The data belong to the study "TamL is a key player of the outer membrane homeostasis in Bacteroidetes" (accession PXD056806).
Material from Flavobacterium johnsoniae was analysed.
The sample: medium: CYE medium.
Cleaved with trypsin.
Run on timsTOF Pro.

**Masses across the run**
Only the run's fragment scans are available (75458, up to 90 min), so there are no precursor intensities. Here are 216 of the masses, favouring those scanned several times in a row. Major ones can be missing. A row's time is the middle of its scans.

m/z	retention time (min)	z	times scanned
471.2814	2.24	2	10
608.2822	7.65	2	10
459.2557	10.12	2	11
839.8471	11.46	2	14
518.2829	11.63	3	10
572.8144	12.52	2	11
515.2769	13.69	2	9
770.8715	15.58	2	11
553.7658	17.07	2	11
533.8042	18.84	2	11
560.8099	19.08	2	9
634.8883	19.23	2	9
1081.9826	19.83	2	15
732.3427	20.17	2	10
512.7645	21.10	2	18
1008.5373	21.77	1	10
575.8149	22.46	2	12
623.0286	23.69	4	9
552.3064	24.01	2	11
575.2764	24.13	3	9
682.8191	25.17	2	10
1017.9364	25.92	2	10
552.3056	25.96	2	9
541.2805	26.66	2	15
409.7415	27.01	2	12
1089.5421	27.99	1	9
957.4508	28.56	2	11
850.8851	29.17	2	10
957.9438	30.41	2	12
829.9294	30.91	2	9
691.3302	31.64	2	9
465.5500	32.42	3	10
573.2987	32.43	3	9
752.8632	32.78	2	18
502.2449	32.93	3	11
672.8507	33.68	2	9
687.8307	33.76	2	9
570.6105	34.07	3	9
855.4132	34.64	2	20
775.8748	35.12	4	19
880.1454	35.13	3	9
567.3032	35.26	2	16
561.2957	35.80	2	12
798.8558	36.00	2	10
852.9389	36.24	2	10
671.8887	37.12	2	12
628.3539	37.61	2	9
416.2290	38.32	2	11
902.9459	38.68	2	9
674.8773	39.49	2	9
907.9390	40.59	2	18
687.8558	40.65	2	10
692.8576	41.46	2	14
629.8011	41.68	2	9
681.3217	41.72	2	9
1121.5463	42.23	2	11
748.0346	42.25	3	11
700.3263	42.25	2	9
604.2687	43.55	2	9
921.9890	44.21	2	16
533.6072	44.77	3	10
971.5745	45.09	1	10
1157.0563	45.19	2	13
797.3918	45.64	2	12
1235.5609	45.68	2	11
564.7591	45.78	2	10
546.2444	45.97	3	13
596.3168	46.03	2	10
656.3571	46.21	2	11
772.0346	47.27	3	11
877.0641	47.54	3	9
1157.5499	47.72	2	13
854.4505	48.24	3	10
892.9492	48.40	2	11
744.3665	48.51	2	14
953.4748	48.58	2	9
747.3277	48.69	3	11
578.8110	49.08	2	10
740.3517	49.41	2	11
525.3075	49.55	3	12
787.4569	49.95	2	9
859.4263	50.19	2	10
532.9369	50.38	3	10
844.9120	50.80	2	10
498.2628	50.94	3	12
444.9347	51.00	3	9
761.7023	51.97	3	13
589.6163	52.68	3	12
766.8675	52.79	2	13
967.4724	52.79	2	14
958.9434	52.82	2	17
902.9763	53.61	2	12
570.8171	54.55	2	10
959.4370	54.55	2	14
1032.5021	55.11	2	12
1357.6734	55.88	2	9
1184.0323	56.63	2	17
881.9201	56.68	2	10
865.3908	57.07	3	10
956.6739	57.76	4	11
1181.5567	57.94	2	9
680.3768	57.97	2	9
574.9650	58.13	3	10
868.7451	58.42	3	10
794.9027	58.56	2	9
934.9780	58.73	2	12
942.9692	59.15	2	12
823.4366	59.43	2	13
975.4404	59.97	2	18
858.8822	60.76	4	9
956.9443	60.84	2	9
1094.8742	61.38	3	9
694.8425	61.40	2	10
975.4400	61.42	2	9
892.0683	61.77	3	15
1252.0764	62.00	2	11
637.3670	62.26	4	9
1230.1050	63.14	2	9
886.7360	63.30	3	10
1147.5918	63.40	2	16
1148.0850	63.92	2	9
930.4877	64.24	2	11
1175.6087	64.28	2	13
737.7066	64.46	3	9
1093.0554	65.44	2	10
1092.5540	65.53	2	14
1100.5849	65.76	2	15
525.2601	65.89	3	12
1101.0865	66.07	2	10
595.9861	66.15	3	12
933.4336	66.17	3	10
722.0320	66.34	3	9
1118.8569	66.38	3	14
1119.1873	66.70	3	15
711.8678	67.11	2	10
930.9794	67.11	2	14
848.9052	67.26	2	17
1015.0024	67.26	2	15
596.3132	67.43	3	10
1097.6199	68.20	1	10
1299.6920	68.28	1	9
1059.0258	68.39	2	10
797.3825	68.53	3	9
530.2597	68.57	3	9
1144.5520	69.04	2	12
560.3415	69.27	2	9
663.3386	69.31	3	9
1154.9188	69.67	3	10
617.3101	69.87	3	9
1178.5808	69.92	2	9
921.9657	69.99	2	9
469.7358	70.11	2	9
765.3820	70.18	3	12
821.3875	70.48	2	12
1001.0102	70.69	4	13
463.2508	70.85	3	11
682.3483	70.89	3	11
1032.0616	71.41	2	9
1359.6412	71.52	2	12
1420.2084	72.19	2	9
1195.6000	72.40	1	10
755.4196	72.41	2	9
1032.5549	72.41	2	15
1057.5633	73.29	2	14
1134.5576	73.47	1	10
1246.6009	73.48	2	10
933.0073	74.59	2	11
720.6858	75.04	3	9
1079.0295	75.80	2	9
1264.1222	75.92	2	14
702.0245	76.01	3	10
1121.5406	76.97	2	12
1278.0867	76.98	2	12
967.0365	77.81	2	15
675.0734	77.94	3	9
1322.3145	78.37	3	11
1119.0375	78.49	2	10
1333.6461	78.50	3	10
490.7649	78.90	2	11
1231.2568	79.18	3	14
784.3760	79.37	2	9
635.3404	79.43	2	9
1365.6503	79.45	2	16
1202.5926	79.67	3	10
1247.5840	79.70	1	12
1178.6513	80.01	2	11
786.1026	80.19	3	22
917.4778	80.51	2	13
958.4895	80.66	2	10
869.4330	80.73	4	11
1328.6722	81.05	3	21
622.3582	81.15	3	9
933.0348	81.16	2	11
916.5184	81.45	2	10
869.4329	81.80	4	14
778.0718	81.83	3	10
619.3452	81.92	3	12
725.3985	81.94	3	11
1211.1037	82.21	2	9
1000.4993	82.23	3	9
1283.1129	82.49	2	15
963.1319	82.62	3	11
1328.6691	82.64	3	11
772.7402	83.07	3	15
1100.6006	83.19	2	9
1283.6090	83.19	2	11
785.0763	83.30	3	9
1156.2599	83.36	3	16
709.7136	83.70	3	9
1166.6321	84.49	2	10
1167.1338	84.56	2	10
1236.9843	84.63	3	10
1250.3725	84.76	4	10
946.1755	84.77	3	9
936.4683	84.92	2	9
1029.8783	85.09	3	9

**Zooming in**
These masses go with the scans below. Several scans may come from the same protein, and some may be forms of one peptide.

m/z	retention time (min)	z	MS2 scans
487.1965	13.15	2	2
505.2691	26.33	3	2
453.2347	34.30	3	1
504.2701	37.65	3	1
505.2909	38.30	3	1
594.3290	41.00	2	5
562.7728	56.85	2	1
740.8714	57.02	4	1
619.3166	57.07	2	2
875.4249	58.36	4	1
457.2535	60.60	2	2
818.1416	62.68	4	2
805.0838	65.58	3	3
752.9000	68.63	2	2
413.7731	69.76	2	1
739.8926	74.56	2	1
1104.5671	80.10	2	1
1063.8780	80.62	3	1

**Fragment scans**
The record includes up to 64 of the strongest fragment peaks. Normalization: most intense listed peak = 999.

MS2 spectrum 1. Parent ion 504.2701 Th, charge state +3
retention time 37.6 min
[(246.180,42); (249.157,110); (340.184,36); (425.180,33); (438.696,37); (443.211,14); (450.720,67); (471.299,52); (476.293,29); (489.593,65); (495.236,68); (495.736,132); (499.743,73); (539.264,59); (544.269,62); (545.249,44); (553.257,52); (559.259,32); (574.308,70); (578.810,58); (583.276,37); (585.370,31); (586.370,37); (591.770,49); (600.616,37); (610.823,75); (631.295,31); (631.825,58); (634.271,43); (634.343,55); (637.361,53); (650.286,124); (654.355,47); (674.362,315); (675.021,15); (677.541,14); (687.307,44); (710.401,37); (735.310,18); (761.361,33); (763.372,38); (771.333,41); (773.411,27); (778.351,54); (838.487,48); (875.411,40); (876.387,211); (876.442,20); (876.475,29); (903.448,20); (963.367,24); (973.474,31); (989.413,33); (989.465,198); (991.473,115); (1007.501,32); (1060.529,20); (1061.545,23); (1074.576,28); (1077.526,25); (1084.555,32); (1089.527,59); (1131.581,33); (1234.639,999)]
Match: YLSEYRNPELVK
Confidence: 0.90
Protein: Hydrogenase expression/formation protein HypD (Fjoh_3912, A5FCZ4)
Interpreted peaks: {"246.180": "y2", "574.308": "y9²⁺", "1234.639": "y10", "674.362": "y11²⁺", "249.157": "a2", "340.184": "int PEL"}

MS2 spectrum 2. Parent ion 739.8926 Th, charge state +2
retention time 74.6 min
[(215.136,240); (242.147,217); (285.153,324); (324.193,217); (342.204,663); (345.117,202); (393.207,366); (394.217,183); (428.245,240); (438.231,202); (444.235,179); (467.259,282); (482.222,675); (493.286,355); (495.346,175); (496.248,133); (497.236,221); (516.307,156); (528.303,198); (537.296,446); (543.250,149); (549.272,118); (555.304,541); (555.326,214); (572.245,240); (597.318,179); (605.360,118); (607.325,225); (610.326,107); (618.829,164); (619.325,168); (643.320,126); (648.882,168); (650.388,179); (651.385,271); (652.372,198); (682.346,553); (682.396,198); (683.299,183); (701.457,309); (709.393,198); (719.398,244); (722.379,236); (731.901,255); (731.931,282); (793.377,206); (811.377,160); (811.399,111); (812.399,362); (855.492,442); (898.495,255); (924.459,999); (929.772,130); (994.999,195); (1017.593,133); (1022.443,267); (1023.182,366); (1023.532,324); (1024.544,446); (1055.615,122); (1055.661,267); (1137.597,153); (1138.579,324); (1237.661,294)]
Match: EIVNVIESLGYDK
Confidence: 0.99
Protein: Phosphomannomutase (SAMN05444388_10393, A0A1M5KJH4)
Interpreted peaks: {"482.222": "y4", "682.346": "y6", "811.377": "y7", "924.459": "y8", "1023.532": "y9", "1137.597": "y10", "618.829": "y11²⁺", "342.204": "b3", "555.304": "b5", "793.377": "y7-H2O", "610.326": "y11-NH3²⁺", "324.193": "b3-H2O", "438.231": "b4-H2O", "537.296": "b5-H2O", "650.388": "b6-H2O", "215.136": "a2", "619.325": "y11²⁺ iso1"}

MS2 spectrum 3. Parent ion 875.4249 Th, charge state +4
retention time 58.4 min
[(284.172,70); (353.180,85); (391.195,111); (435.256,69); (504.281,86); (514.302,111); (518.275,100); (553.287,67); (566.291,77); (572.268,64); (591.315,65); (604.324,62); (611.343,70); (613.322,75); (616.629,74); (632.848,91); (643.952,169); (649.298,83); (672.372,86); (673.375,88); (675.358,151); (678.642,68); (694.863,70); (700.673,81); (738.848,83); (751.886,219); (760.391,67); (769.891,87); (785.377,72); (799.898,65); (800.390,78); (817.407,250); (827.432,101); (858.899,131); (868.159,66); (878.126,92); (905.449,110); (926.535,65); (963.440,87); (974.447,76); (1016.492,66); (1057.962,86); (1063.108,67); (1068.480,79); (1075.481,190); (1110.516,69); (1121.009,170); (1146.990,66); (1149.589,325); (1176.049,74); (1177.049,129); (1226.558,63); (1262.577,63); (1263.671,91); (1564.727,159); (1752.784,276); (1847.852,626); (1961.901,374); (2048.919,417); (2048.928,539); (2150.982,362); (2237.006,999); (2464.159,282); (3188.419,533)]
Match: TKNAVSASYLNISTSNPGQAPMHYGYVEYAHK
Confidence: 0.90
Protein: YaiO beta-barrel domain-containing protein (Fjoh_3923, A5FCY8)
Interpreted peaks: {"284.172": "y2", "518.275": "y4", "1847.852": "y16", "616.629": "y16³⁺", "1961.901": "y17", "2048.928": "y18", "1075.481": "y19²⁺", "2237.006": "y20", "2464.159": "y22", "514.302": "b5", "672.372": "b7", "1149.589": "b11", "675.358": "b13²⁺", "738.848": "y12-H2O²⁺", "905.449": "b9-NH3", "566.291": "b11-H2O²⁺", "760.391": "b15-H2O²⁺", "817.407": "b16-H2O²⁺", "1177.049": "b23-NH3²⁺", "391.195": "int YLN", "504.281": "int YLNI"}

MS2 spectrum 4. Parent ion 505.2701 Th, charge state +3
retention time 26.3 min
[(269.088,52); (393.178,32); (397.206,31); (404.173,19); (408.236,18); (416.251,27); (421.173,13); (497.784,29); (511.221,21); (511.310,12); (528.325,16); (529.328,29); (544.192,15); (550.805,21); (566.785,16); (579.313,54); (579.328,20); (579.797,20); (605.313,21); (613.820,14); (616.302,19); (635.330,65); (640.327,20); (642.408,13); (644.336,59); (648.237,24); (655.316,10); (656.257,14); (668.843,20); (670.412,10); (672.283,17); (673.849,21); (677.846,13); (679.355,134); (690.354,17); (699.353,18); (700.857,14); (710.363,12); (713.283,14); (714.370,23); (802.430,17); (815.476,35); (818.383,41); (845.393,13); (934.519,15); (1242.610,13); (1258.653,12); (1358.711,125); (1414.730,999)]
Match: VGAEYYFRPQKR
Confidence: 0.99
Protein: YaiO beta-barrel domain-containing protein (Fjoh_3923, A5FCY8)
Interpreted peaks: {"528.325": "y4", "416.251": "y6²⁺", "497.784": "y7²⁺", "579.313": "y8²⁺", "679.355": "y10²⁺", "1414.730": "y11", "699.353": "y11-NH3²⁺", "421.173": "int GAEY"}

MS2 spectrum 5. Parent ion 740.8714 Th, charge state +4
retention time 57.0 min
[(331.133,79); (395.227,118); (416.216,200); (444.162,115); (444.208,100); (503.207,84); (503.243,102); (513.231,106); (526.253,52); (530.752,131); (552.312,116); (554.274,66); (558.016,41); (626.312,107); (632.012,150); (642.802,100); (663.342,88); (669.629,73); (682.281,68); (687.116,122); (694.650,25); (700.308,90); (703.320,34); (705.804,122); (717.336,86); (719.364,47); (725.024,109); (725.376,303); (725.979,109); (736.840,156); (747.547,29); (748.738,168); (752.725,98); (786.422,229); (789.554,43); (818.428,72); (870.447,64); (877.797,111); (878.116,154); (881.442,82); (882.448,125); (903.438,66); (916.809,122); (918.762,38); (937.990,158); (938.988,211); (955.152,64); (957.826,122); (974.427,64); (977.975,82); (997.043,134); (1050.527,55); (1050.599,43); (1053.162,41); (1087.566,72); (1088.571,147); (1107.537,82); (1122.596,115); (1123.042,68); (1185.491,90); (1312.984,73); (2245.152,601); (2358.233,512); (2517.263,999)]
Match: TDNLC[Carbamidomethyl]IAGQILTGNKRPNEC[Carbamidomethyl]PEFGKK
Confidence: 0.90
Protein: Hydrogenase expression/formation protein HypD (Fjoh_3912, A5FCZ4)
Interpreted peaks: {"554.274": "y14³⁺", "881.442": "y15²⁺", "937.990": "y16²⁺", "663.342": "y17³⁺", "1122.596": "y20²⁺", "748.738": "y20³⁺", "786.422": "y21³⁺", "2517.263": "y22", "444.208": "b4", "717.336": "b6", "700.308": "b6-NH3", "416.216": "a4"}

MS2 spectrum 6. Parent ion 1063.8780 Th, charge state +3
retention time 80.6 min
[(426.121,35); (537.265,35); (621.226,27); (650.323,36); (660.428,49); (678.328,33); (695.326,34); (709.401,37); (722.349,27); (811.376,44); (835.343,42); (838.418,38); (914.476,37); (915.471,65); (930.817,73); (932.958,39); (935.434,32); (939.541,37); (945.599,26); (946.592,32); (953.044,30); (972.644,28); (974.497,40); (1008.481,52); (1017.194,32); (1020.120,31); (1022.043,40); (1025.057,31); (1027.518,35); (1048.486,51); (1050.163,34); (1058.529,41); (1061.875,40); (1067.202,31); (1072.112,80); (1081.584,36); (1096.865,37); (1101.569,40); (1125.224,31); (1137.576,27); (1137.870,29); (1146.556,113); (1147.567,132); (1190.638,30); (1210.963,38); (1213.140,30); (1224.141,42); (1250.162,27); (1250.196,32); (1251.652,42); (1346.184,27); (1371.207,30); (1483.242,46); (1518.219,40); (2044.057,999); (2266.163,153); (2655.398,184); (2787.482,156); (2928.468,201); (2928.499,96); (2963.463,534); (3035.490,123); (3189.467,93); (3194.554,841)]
Compared with scan 2, this peptide measures about 1710.84 Da heavier. Recurring here: that scan's y7 and y10. Moved by the same mass: that scan's b5 to 2266.163 (b20 here).
Match: VYWQDGGQIVPPQDKEIVNVIESLGYDK
Confidence: 0.60
Runners-up: something else (prob. 0.40)
Protein: Phosphomannomutase (SAMN05444388_10393, A0A1M5KJH4), if the peptide is right
Interpreted peaks: {"811.376": "y7", "1137.576": "y10", "2044.057": "y18", "1371.207": "y25²⁺", "914.476": "y25³⁺", "1146.556": "b10", "2266.163": "b20", "2928.468": "b26", "1346.184": "b24-NH3²⁺", "1147.567": "b10 iso1"}

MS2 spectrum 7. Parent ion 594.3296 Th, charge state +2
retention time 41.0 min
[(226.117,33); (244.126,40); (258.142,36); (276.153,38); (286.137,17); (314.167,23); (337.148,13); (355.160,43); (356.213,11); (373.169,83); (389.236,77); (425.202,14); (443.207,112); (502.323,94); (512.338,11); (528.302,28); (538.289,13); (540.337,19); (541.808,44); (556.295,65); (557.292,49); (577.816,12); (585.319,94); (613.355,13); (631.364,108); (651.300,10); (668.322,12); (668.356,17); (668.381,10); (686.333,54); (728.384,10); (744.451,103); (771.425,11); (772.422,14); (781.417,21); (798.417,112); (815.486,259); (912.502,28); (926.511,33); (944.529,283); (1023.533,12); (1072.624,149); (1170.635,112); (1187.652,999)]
Match: DKEALEIIEK
Confidence: 0.99
Protein: YaiO beta-barrel domain-containing protein (Fjoh_3923, A5FCY8)
Interpreted peaks: {"276.153": "y2", "389.236": "y3", "502.323": "y4", "631.364": "y5", "744.451": "y6", "815.486": "y7", "944.529": "y8", "1072.624": "y9", "244.126": "b2", "373.169": "b3", "557.292": "b5", "686.333": "b6", "912.502": "b8", "258.142": "y2-H2O", "613.355": "y5-H2O", "926.511": "y8-H2O", "528.302": "y9-NH3²⁺", "226.117": "b2-H2O", "355.160": "b3-H2O", "668.322": "b6-H2O", "1023.533": "b9-H2O", "585.319": "precursor-H2O²⁺", "1187.652": "precursor"}

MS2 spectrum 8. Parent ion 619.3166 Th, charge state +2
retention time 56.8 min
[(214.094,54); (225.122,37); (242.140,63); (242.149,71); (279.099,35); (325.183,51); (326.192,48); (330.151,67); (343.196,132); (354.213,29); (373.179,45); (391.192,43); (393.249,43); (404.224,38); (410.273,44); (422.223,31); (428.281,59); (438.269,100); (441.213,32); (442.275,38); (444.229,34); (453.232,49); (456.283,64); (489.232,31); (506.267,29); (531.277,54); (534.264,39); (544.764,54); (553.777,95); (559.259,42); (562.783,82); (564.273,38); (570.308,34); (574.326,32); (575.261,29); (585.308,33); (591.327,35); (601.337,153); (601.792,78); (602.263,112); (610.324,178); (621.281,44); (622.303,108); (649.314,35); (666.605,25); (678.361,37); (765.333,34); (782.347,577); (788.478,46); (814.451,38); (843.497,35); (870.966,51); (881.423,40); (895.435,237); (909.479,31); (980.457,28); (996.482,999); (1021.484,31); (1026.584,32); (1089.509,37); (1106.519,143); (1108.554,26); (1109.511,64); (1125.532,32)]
Match: IQTLYPMTDR
Confidence: 0.99
Protein: YaiO beta-barrel domain-containing protein (Fjoh_3923, A5FCY8)
Interpreted peaks: {"391.192": "y3", "782.347": "y6", "895.435": "y7", "996.482": "y8", "562.783": "y9²⁺", "242.149": "b2", "343.196": "b3", "456.283": "b4", "373.179": "y3-H2O", "602.263": "y5-NH3", "765.333": "y6-NH3", "1106.519": "y9-H2O", "553.777": "y9-H2O²⁺", "225.122": "b2-NH3", "325.183": "b3-H2O", "438.269": "b4-H2O", "601.337": "b5-H2O", "330.151": "int PMT"}

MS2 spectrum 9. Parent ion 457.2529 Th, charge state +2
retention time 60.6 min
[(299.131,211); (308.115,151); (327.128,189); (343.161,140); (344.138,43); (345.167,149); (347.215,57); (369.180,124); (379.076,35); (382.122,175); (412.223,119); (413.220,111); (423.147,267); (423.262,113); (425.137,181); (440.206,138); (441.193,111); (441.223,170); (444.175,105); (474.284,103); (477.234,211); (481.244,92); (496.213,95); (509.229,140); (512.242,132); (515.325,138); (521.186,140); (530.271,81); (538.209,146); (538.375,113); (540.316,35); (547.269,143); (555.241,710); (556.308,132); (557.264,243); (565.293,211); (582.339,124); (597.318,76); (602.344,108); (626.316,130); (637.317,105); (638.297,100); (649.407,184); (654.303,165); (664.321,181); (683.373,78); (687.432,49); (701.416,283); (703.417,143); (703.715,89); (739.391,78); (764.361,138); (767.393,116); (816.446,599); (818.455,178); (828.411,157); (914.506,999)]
Match: PDNIDVLK
Confidence: 0.99
Protein: YaiO beta-barrel domain-containing protein (Fjoh_3923, A5FCY8)
Interpreted peaks: {"474.284": "y4", "701.416": "y6", "816.446": "y7", "327.128": "b3", "440.206": "b4", "555.241": "b5", "654.303": "b6", "767.393": "b7", "538.209": "b5-NH3", "299.131": "a3", "626.316": "a6", "739.391": "a7", "343.161": "int DNI"}

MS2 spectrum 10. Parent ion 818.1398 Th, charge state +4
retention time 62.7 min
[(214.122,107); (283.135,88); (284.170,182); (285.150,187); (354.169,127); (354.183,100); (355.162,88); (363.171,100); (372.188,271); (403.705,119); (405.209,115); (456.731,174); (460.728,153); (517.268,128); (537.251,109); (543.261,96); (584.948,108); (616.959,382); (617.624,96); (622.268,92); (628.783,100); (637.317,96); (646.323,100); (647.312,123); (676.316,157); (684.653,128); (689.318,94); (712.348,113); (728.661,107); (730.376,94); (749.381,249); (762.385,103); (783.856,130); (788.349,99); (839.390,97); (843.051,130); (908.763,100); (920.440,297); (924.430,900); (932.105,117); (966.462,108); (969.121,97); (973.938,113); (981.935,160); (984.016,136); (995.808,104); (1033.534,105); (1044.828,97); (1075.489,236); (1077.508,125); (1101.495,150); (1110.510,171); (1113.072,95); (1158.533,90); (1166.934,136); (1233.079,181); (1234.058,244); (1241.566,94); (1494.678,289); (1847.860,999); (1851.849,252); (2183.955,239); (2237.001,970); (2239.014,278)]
Compared with scan 3, the neutral mass is about 229.14 Da lighter. The peaks in common include scan 3's y2, y16, y19²⁺ and y20. Shifted by that mass: that scan's b11 to 920.440 (b9 here).
Match: NAVSASYLNISTSNPGQAPMHYGYVEYAHK
Confidence: 0.90
Protein: YaiO beta-barrel domain-containing protein (Fjoh_3923, A5FCY8)
Interpreted peaks: {"284.170": "y2", "647.312": "y5", "966.462": "y8", "1494.678": "y12", "1847.860": "y16", "924.430": "y16²⁺", "1075.489": "y19²⁺", "2237.001": "y20", "995.808": "y27³⁺", "285.150": "b3", "372.188": "b4", "920.440": "b9", "1033.534": "b10", "1110.510": "y20-NH3²⁺", "354.183": "b4-H2O", "355.162": "b4-NH3"}

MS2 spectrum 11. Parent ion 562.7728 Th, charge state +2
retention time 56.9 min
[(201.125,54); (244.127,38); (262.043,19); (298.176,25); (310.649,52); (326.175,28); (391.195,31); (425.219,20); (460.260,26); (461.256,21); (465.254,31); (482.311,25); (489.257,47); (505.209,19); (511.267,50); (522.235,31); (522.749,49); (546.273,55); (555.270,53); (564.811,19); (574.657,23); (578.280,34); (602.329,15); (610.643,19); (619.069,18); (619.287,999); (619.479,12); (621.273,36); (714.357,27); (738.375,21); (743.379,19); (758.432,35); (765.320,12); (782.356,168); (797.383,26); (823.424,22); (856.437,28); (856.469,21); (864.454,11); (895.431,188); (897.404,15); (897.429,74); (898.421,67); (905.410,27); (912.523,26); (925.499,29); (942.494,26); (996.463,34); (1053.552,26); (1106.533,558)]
Against scan 8, the neutral mass is about 113.09 Da lighter. Shared peaks include scan 8's y3, y6, y7 and y8.
Match: QTLYPMTDR
Confidence: 0.99
Protein: YaiO beta-barrel domain-containing protein (Fjoh_3923, A5FCY8)
Interpreted peaks: {"391.195": "y3", "522.235": "y4", "619.287": "y5", "782.356": "y6", "895.431": "y7", "996.463": "y8", "505.209": "y4-NH3", "765.320": "y6-NH3", "326.175": "b3-NH3"}

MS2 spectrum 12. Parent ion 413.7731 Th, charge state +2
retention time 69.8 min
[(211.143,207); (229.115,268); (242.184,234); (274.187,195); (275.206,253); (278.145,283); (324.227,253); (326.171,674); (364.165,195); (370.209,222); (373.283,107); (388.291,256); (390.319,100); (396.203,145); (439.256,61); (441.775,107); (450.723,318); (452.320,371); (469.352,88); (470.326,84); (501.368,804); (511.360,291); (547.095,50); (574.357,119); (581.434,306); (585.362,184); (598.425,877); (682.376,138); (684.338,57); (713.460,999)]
Match: IDPLLKK
Confidence: 0.95
Protein: YaiO beta-barrel domain-containing protein (Fjoh_3923, A5FCY8)
Interpreted peaks: {"275.206": "y2", "388.291": "y3", "501.368": "y4", "598.425": "y5", "713.460": "y6", "229.115": "b2", "326.171": "b3", "439.256": "b4", "211.143": "int PL", "242.184": "int LK", "324.227": "int PLL", "452.320": "int PLLK"}

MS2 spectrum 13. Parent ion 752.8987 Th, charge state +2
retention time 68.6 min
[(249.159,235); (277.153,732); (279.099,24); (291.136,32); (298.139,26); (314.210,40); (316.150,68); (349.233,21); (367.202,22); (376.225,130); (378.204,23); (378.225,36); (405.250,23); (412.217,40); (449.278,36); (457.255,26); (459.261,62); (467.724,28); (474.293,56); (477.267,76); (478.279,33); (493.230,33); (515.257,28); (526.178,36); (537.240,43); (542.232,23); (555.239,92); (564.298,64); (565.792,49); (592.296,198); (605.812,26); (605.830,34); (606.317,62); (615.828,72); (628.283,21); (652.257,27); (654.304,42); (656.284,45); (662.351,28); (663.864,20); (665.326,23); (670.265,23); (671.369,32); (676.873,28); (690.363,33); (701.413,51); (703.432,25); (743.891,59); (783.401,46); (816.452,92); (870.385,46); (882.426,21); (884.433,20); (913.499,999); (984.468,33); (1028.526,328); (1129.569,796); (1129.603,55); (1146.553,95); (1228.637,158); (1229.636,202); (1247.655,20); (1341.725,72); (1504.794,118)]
Compared with scan 9, this peptide measures about 591.29 Da heavier. Recurring here: scan 9's y4, y6 and y7. Moved by the same mass: that scan's b5 to 1146.553 (b10 here).
Match: YLVTDPDNIDVLK
Confidence: 0.99
Protein: YaiO beta-barrel domain-containing protein (Fjoh_3923, A5FCY8)
Interpreted peaks: {"474.293": "y4", "701.413": "y6", "816.452": "y7", "913.499": "y8", "457.255": "y8²⁺", "1028.526": "y9", "1129.569": "y10", "1228.637": "y11", "1341.725": "y12", "671.369": "y12²⁺", "277.153": "b2", "376.225": "b3", "477.267": "b4", "592.296": "b5", "1146.553": "b10", "605.812": "y11-H2O²⁺", "606.317": "y11-NH3²⁺", "662.351": "y12-H2O²⁺", "459.261": "b4-H2O", "249.159": "a2", "449.278": "a4", "743.891": "precursor-H2O²⁺", "1504.794": "precursor", "298.139": "int VTD-H2O", "314.210": "int LVT", "316.150": "int VTD", "555.239": "int PDNID", "1229.636": "y11 iso1"}

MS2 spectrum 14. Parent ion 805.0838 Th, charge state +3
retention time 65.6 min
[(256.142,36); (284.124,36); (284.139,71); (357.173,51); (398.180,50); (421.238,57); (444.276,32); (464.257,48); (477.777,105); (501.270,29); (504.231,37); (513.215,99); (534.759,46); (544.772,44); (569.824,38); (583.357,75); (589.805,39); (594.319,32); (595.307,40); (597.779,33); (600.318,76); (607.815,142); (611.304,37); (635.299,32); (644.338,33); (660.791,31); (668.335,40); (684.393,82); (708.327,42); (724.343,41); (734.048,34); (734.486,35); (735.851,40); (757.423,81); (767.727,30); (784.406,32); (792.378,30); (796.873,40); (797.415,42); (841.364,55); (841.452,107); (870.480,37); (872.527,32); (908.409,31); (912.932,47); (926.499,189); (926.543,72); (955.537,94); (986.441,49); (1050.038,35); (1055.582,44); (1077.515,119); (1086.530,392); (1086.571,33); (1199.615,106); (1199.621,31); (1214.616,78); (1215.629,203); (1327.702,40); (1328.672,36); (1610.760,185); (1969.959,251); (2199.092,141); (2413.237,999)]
Match: ITTKPWNIMEIC[Carbamidomethyl]GGQTHSLVK
Confidence: 0.99
Protein: Hydrogenase expression/formation protein HypD (Fjoh_3912, A5FCZ4)
Interpreted peaks: {"583.357": "y5", "684.393": "y6", "926.499": "y9", "1086.530": "y10", "1199.621": "y11", "600.318": "y11²⁺", "1328.672": "y12", "1969.959": "y17", "2199.092": "y19", "444.276": "b4", "841.452": "b7", "421.238": "b7²⁺", "477.777": "b8²⁺", "1214.616": "b10", "607.815": "b10²⁺", "1327.702": "b11", "534.759": "y10-H2O²⁺", "735.851": "b12-NH3²⁺", "792.378": "b14-H2O²⁺", "2413.237": "precursor", "398.180": "int PWN"}

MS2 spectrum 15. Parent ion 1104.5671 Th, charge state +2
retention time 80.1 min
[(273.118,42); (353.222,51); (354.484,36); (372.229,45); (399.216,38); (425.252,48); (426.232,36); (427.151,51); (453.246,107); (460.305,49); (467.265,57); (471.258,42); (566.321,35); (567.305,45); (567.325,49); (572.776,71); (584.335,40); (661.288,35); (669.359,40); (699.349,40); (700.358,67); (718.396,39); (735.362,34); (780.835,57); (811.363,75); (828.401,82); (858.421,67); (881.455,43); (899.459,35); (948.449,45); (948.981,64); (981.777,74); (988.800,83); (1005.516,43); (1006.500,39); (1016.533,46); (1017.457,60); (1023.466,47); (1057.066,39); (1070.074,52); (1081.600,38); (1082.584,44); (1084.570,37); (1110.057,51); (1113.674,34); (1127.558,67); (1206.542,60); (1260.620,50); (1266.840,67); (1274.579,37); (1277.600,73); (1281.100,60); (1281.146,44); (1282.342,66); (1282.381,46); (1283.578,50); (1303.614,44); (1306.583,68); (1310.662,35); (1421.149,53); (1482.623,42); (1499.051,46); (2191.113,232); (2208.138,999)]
Match: VVNGTIEDLDASLYEEILSK
Confidence: 0.90
Protein: DUF2480 family protein (SAMN05444388_101768, A0A1M5HAC3)
Interpreted peaks: {"460.305": "y4", "718.396": "y6", "881.455": "y7", "1005.516": "y18²⁺", "471.258": "b5", "584.335": "b6", "828.401": "b8", "1127.558": "b11", "453.246": "b5-H2O", "566.321": "b6-H2O", "567.305": "b6-NH3", "1310.662": "b13-NH3"}

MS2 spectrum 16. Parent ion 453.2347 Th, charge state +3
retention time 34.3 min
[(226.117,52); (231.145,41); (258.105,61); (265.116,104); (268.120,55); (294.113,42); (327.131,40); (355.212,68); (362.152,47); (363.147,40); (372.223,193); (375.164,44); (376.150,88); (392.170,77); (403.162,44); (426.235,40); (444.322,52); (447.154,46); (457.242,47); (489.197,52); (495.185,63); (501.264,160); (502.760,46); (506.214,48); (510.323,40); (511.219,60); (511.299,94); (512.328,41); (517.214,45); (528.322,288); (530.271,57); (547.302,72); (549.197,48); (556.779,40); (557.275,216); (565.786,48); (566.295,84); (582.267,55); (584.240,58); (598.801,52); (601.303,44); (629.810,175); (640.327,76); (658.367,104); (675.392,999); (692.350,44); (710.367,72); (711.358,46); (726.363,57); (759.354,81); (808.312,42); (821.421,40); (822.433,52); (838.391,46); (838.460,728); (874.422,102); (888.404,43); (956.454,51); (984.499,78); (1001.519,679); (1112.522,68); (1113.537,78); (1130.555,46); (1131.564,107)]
Compared with scan 4, this peptide measures about 156.11 Da lighter. Shifted by that mass, divided by the ion's charge: that scan's y4 to 372.223 (y3 here), y8²⁺ to 501.264 (y7²⁺ here), y10²⁺ to 601.303 (y9²⁺ here).
Match: VGAEYYFRPQK
Confidence: 0.99
Protein: YaiO beta-barrel domain-containing protein (Fjoh_3923, A5FCY8)
Interpreted peaks: {"372.223": "y3", "528.322": "y4", "675.392": "y5", "838.460": "y6", "1001.519": "y7", "501.264": "y7²⁺", "1130.555": "y8", "565.786": "y8²⁺", "601.303": "y9²⁺", "629.810": "y10²⁺", "511.299": "y4-NH3", "658.367": "y5-NH3", "821.421": "y6-NH3", "984.499": "y7-NH3", "1113.537": "y8-NH3", "556.779": "y8-H2O²⁺", "557.275": "y8-NH3²⁺", "226.117": "int PQ", "327.131": "int YY"}

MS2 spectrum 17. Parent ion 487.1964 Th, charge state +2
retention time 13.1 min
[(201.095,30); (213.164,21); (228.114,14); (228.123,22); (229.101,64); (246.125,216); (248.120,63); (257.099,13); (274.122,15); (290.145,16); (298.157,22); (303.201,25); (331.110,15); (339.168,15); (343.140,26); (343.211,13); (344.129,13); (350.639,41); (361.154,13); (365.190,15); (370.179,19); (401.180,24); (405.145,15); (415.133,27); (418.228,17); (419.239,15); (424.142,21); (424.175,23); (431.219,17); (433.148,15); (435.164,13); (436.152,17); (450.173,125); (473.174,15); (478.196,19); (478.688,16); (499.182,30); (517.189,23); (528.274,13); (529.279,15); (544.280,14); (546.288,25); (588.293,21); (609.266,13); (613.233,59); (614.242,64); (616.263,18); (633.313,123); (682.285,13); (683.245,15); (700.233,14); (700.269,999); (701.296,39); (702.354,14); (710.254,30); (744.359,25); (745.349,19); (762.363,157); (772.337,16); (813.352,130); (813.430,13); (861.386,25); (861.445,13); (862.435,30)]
Match: C[Carbamidomethyl]ISYC[Carbamidomethyl]DR
Confidence: 0.99
Protein: YaiO beta-barrel domain-containing protein (Fjoh_3923, A5FCY8)
Interpreted peaks: {"290.145": "y2", "450.173": "y3", "613.233": "y4", "700.269": "y5", "350.639": "y5²⁺", "813.352": "y6", "274.122": "b2", "361.154": "b3", "433.148": "y3-NH3", "683.245": "y5-NH3", "343.140": "b3-H2O", "246.125": "a2", "478.196": "precursor-H2O²⁺", "478.688": "precursor-NH3²⁺"}

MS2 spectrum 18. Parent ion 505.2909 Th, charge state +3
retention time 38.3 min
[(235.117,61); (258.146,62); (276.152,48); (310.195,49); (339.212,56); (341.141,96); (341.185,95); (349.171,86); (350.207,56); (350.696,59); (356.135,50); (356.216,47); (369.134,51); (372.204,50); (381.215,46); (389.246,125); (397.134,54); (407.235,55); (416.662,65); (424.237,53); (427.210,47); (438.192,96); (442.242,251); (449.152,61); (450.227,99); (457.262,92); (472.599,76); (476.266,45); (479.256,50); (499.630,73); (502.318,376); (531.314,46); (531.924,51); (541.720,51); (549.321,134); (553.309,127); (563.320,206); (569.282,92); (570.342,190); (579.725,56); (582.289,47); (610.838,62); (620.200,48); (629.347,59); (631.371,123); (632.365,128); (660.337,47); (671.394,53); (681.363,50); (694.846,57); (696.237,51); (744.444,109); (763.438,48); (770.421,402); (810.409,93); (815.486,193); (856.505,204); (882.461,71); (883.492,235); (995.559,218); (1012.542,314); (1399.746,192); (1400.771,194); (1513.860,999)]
Against scan 7, this peptide measures about 326.21 Da heavier. Shared peaks include scan 7's y2, y3, y4, y5, y6 and y7. Shifted by that mass: scan 7's b2 to 570.342 (b5 here), b5 to 883.492 (b8 here), b6 to 1012.542 (b9 here).
Match: IGRDKEALEIIEK
Confidence: 0.99
Protein: YaiO beta-barrel domain-containing protein (Fjoh_3923, A5FCY8)
Interpreted peaks: {"276.152": "y2", "389.246": "y3", "502.318": "y4", "631.371": "y5", "744.444": "y6", "815.486": "y7", "1400.771": "y12", "442.242": "b4", "570.342": "b5", "770.421": "b7", "883.492": "b8", "1012.542": "b9", "563.320": "b10²⁺", "258.146": "y2-H2O", "424.237": "b4-H2O", "553.309": "b5-NH3", "681.363": "b6-H2O", "341.185": "b6-H2O²⁺", "1513.860": "precursor", "356.216": "int LEI"}

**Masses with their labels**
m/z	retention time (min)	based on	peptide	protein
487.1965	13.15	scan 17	C[Carbamidomethyl]ISYC[Carbamidomethyl]DR	YaiO beta-barrel domain-containing protein (A5FCY8)
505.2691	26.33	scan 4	VGAEYYFRPQKR	YaiO beta-barrel domain-containing protein (A5FCY8)
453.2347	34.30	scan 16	VGAEYYFRPQK	YaiO beta-barrel domain-containing protein (A5FCY8)
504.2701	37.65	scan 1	YLSEYRNPELVK	Hydrogenase expression/formation protein HypD (A5FCZ4)
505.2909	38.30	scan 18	IGRDKEALEIIEK	YaiO beta-barrel domain-containing protein (A5FCY8)
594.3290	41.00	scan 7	DKEALEIIEK	YaiO beta-barrel domain-containing protein (A5FCY8)
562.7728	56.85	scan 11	QTLYPMTDR	YaiO beta-barrel domain-containing protein (A5FCY8)
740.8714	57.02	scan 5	TDNLC[Carbamidomethyl]IAGQILTGNKRPNEC[Carbamidomethyl]PEFGKK	Hydrogenase expression/formation protein HypD (A5FCZ4)
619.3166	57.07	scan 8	IQTLYPMTDR	YaiO beta-barrel domain-containing protein (A5FCY8)
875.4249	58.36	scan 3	TKNAVSASYLNISTSNPGQAPMHYGYVEYAHK	YaiO beta-barrel domain-containing protein (A5FCY8)
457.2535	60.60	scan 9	PDNIDVLK	YaiO beta-barrel domain-containing protein (A5FCY8)
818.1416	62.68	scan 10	NAVSASYLNISTSNPGQAPMHYGYVEYAHK	YaiO beta-barrel domain-containing protein (A5FCY8)
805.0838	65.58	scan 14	ITTKPWNIMEIC[Carbamidomethyl]GGQTHSLVK	Hydrogenase expression/formation protein HypD (A5FCZ4)
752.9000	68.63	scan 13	YLVTDPDNIDVLK	YaiO beta-barrel domain-containing protein (A5FCY8)
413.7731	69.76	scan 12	IDPLLKK	YaiO beta-barrel domain-containing protein (A5FCY8)
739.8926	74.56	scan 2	EIVNVIESLGYDK	Phosphomannomutase (A0A1M5KJH4)
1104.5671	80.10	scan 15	VVNGTIEDLDASLYEEILSK	DUF2480 family protein (A0A1M5HAC3)
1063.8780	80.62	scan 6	VYWQDGGQIVPPQDKEIVNVIESLGYDK (uncertain)	Phosphomannomutase (A0A1M5KJH4), if the peptide is right

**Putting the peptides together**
- Scans 1, 5 and 14: 3 peptides of Hydrogenase expression/formation protein HypD (Fjoh_3912, A5FCZ4). These scans cover residues 3-14, 23-43 and 308-333 of its 358 residues.
- Scans 3, 4, 7, 8, 9, 10, 11, 12, 13, 16, 17 and 18: 12 peptides of YaiO beta-barrel domain-containing protein (Fjoh_3923, A5FCY8). These scans cover residues 47-53, 78-87, 111-130, 139-151, 173-204 and 259-270 of its 404 residues.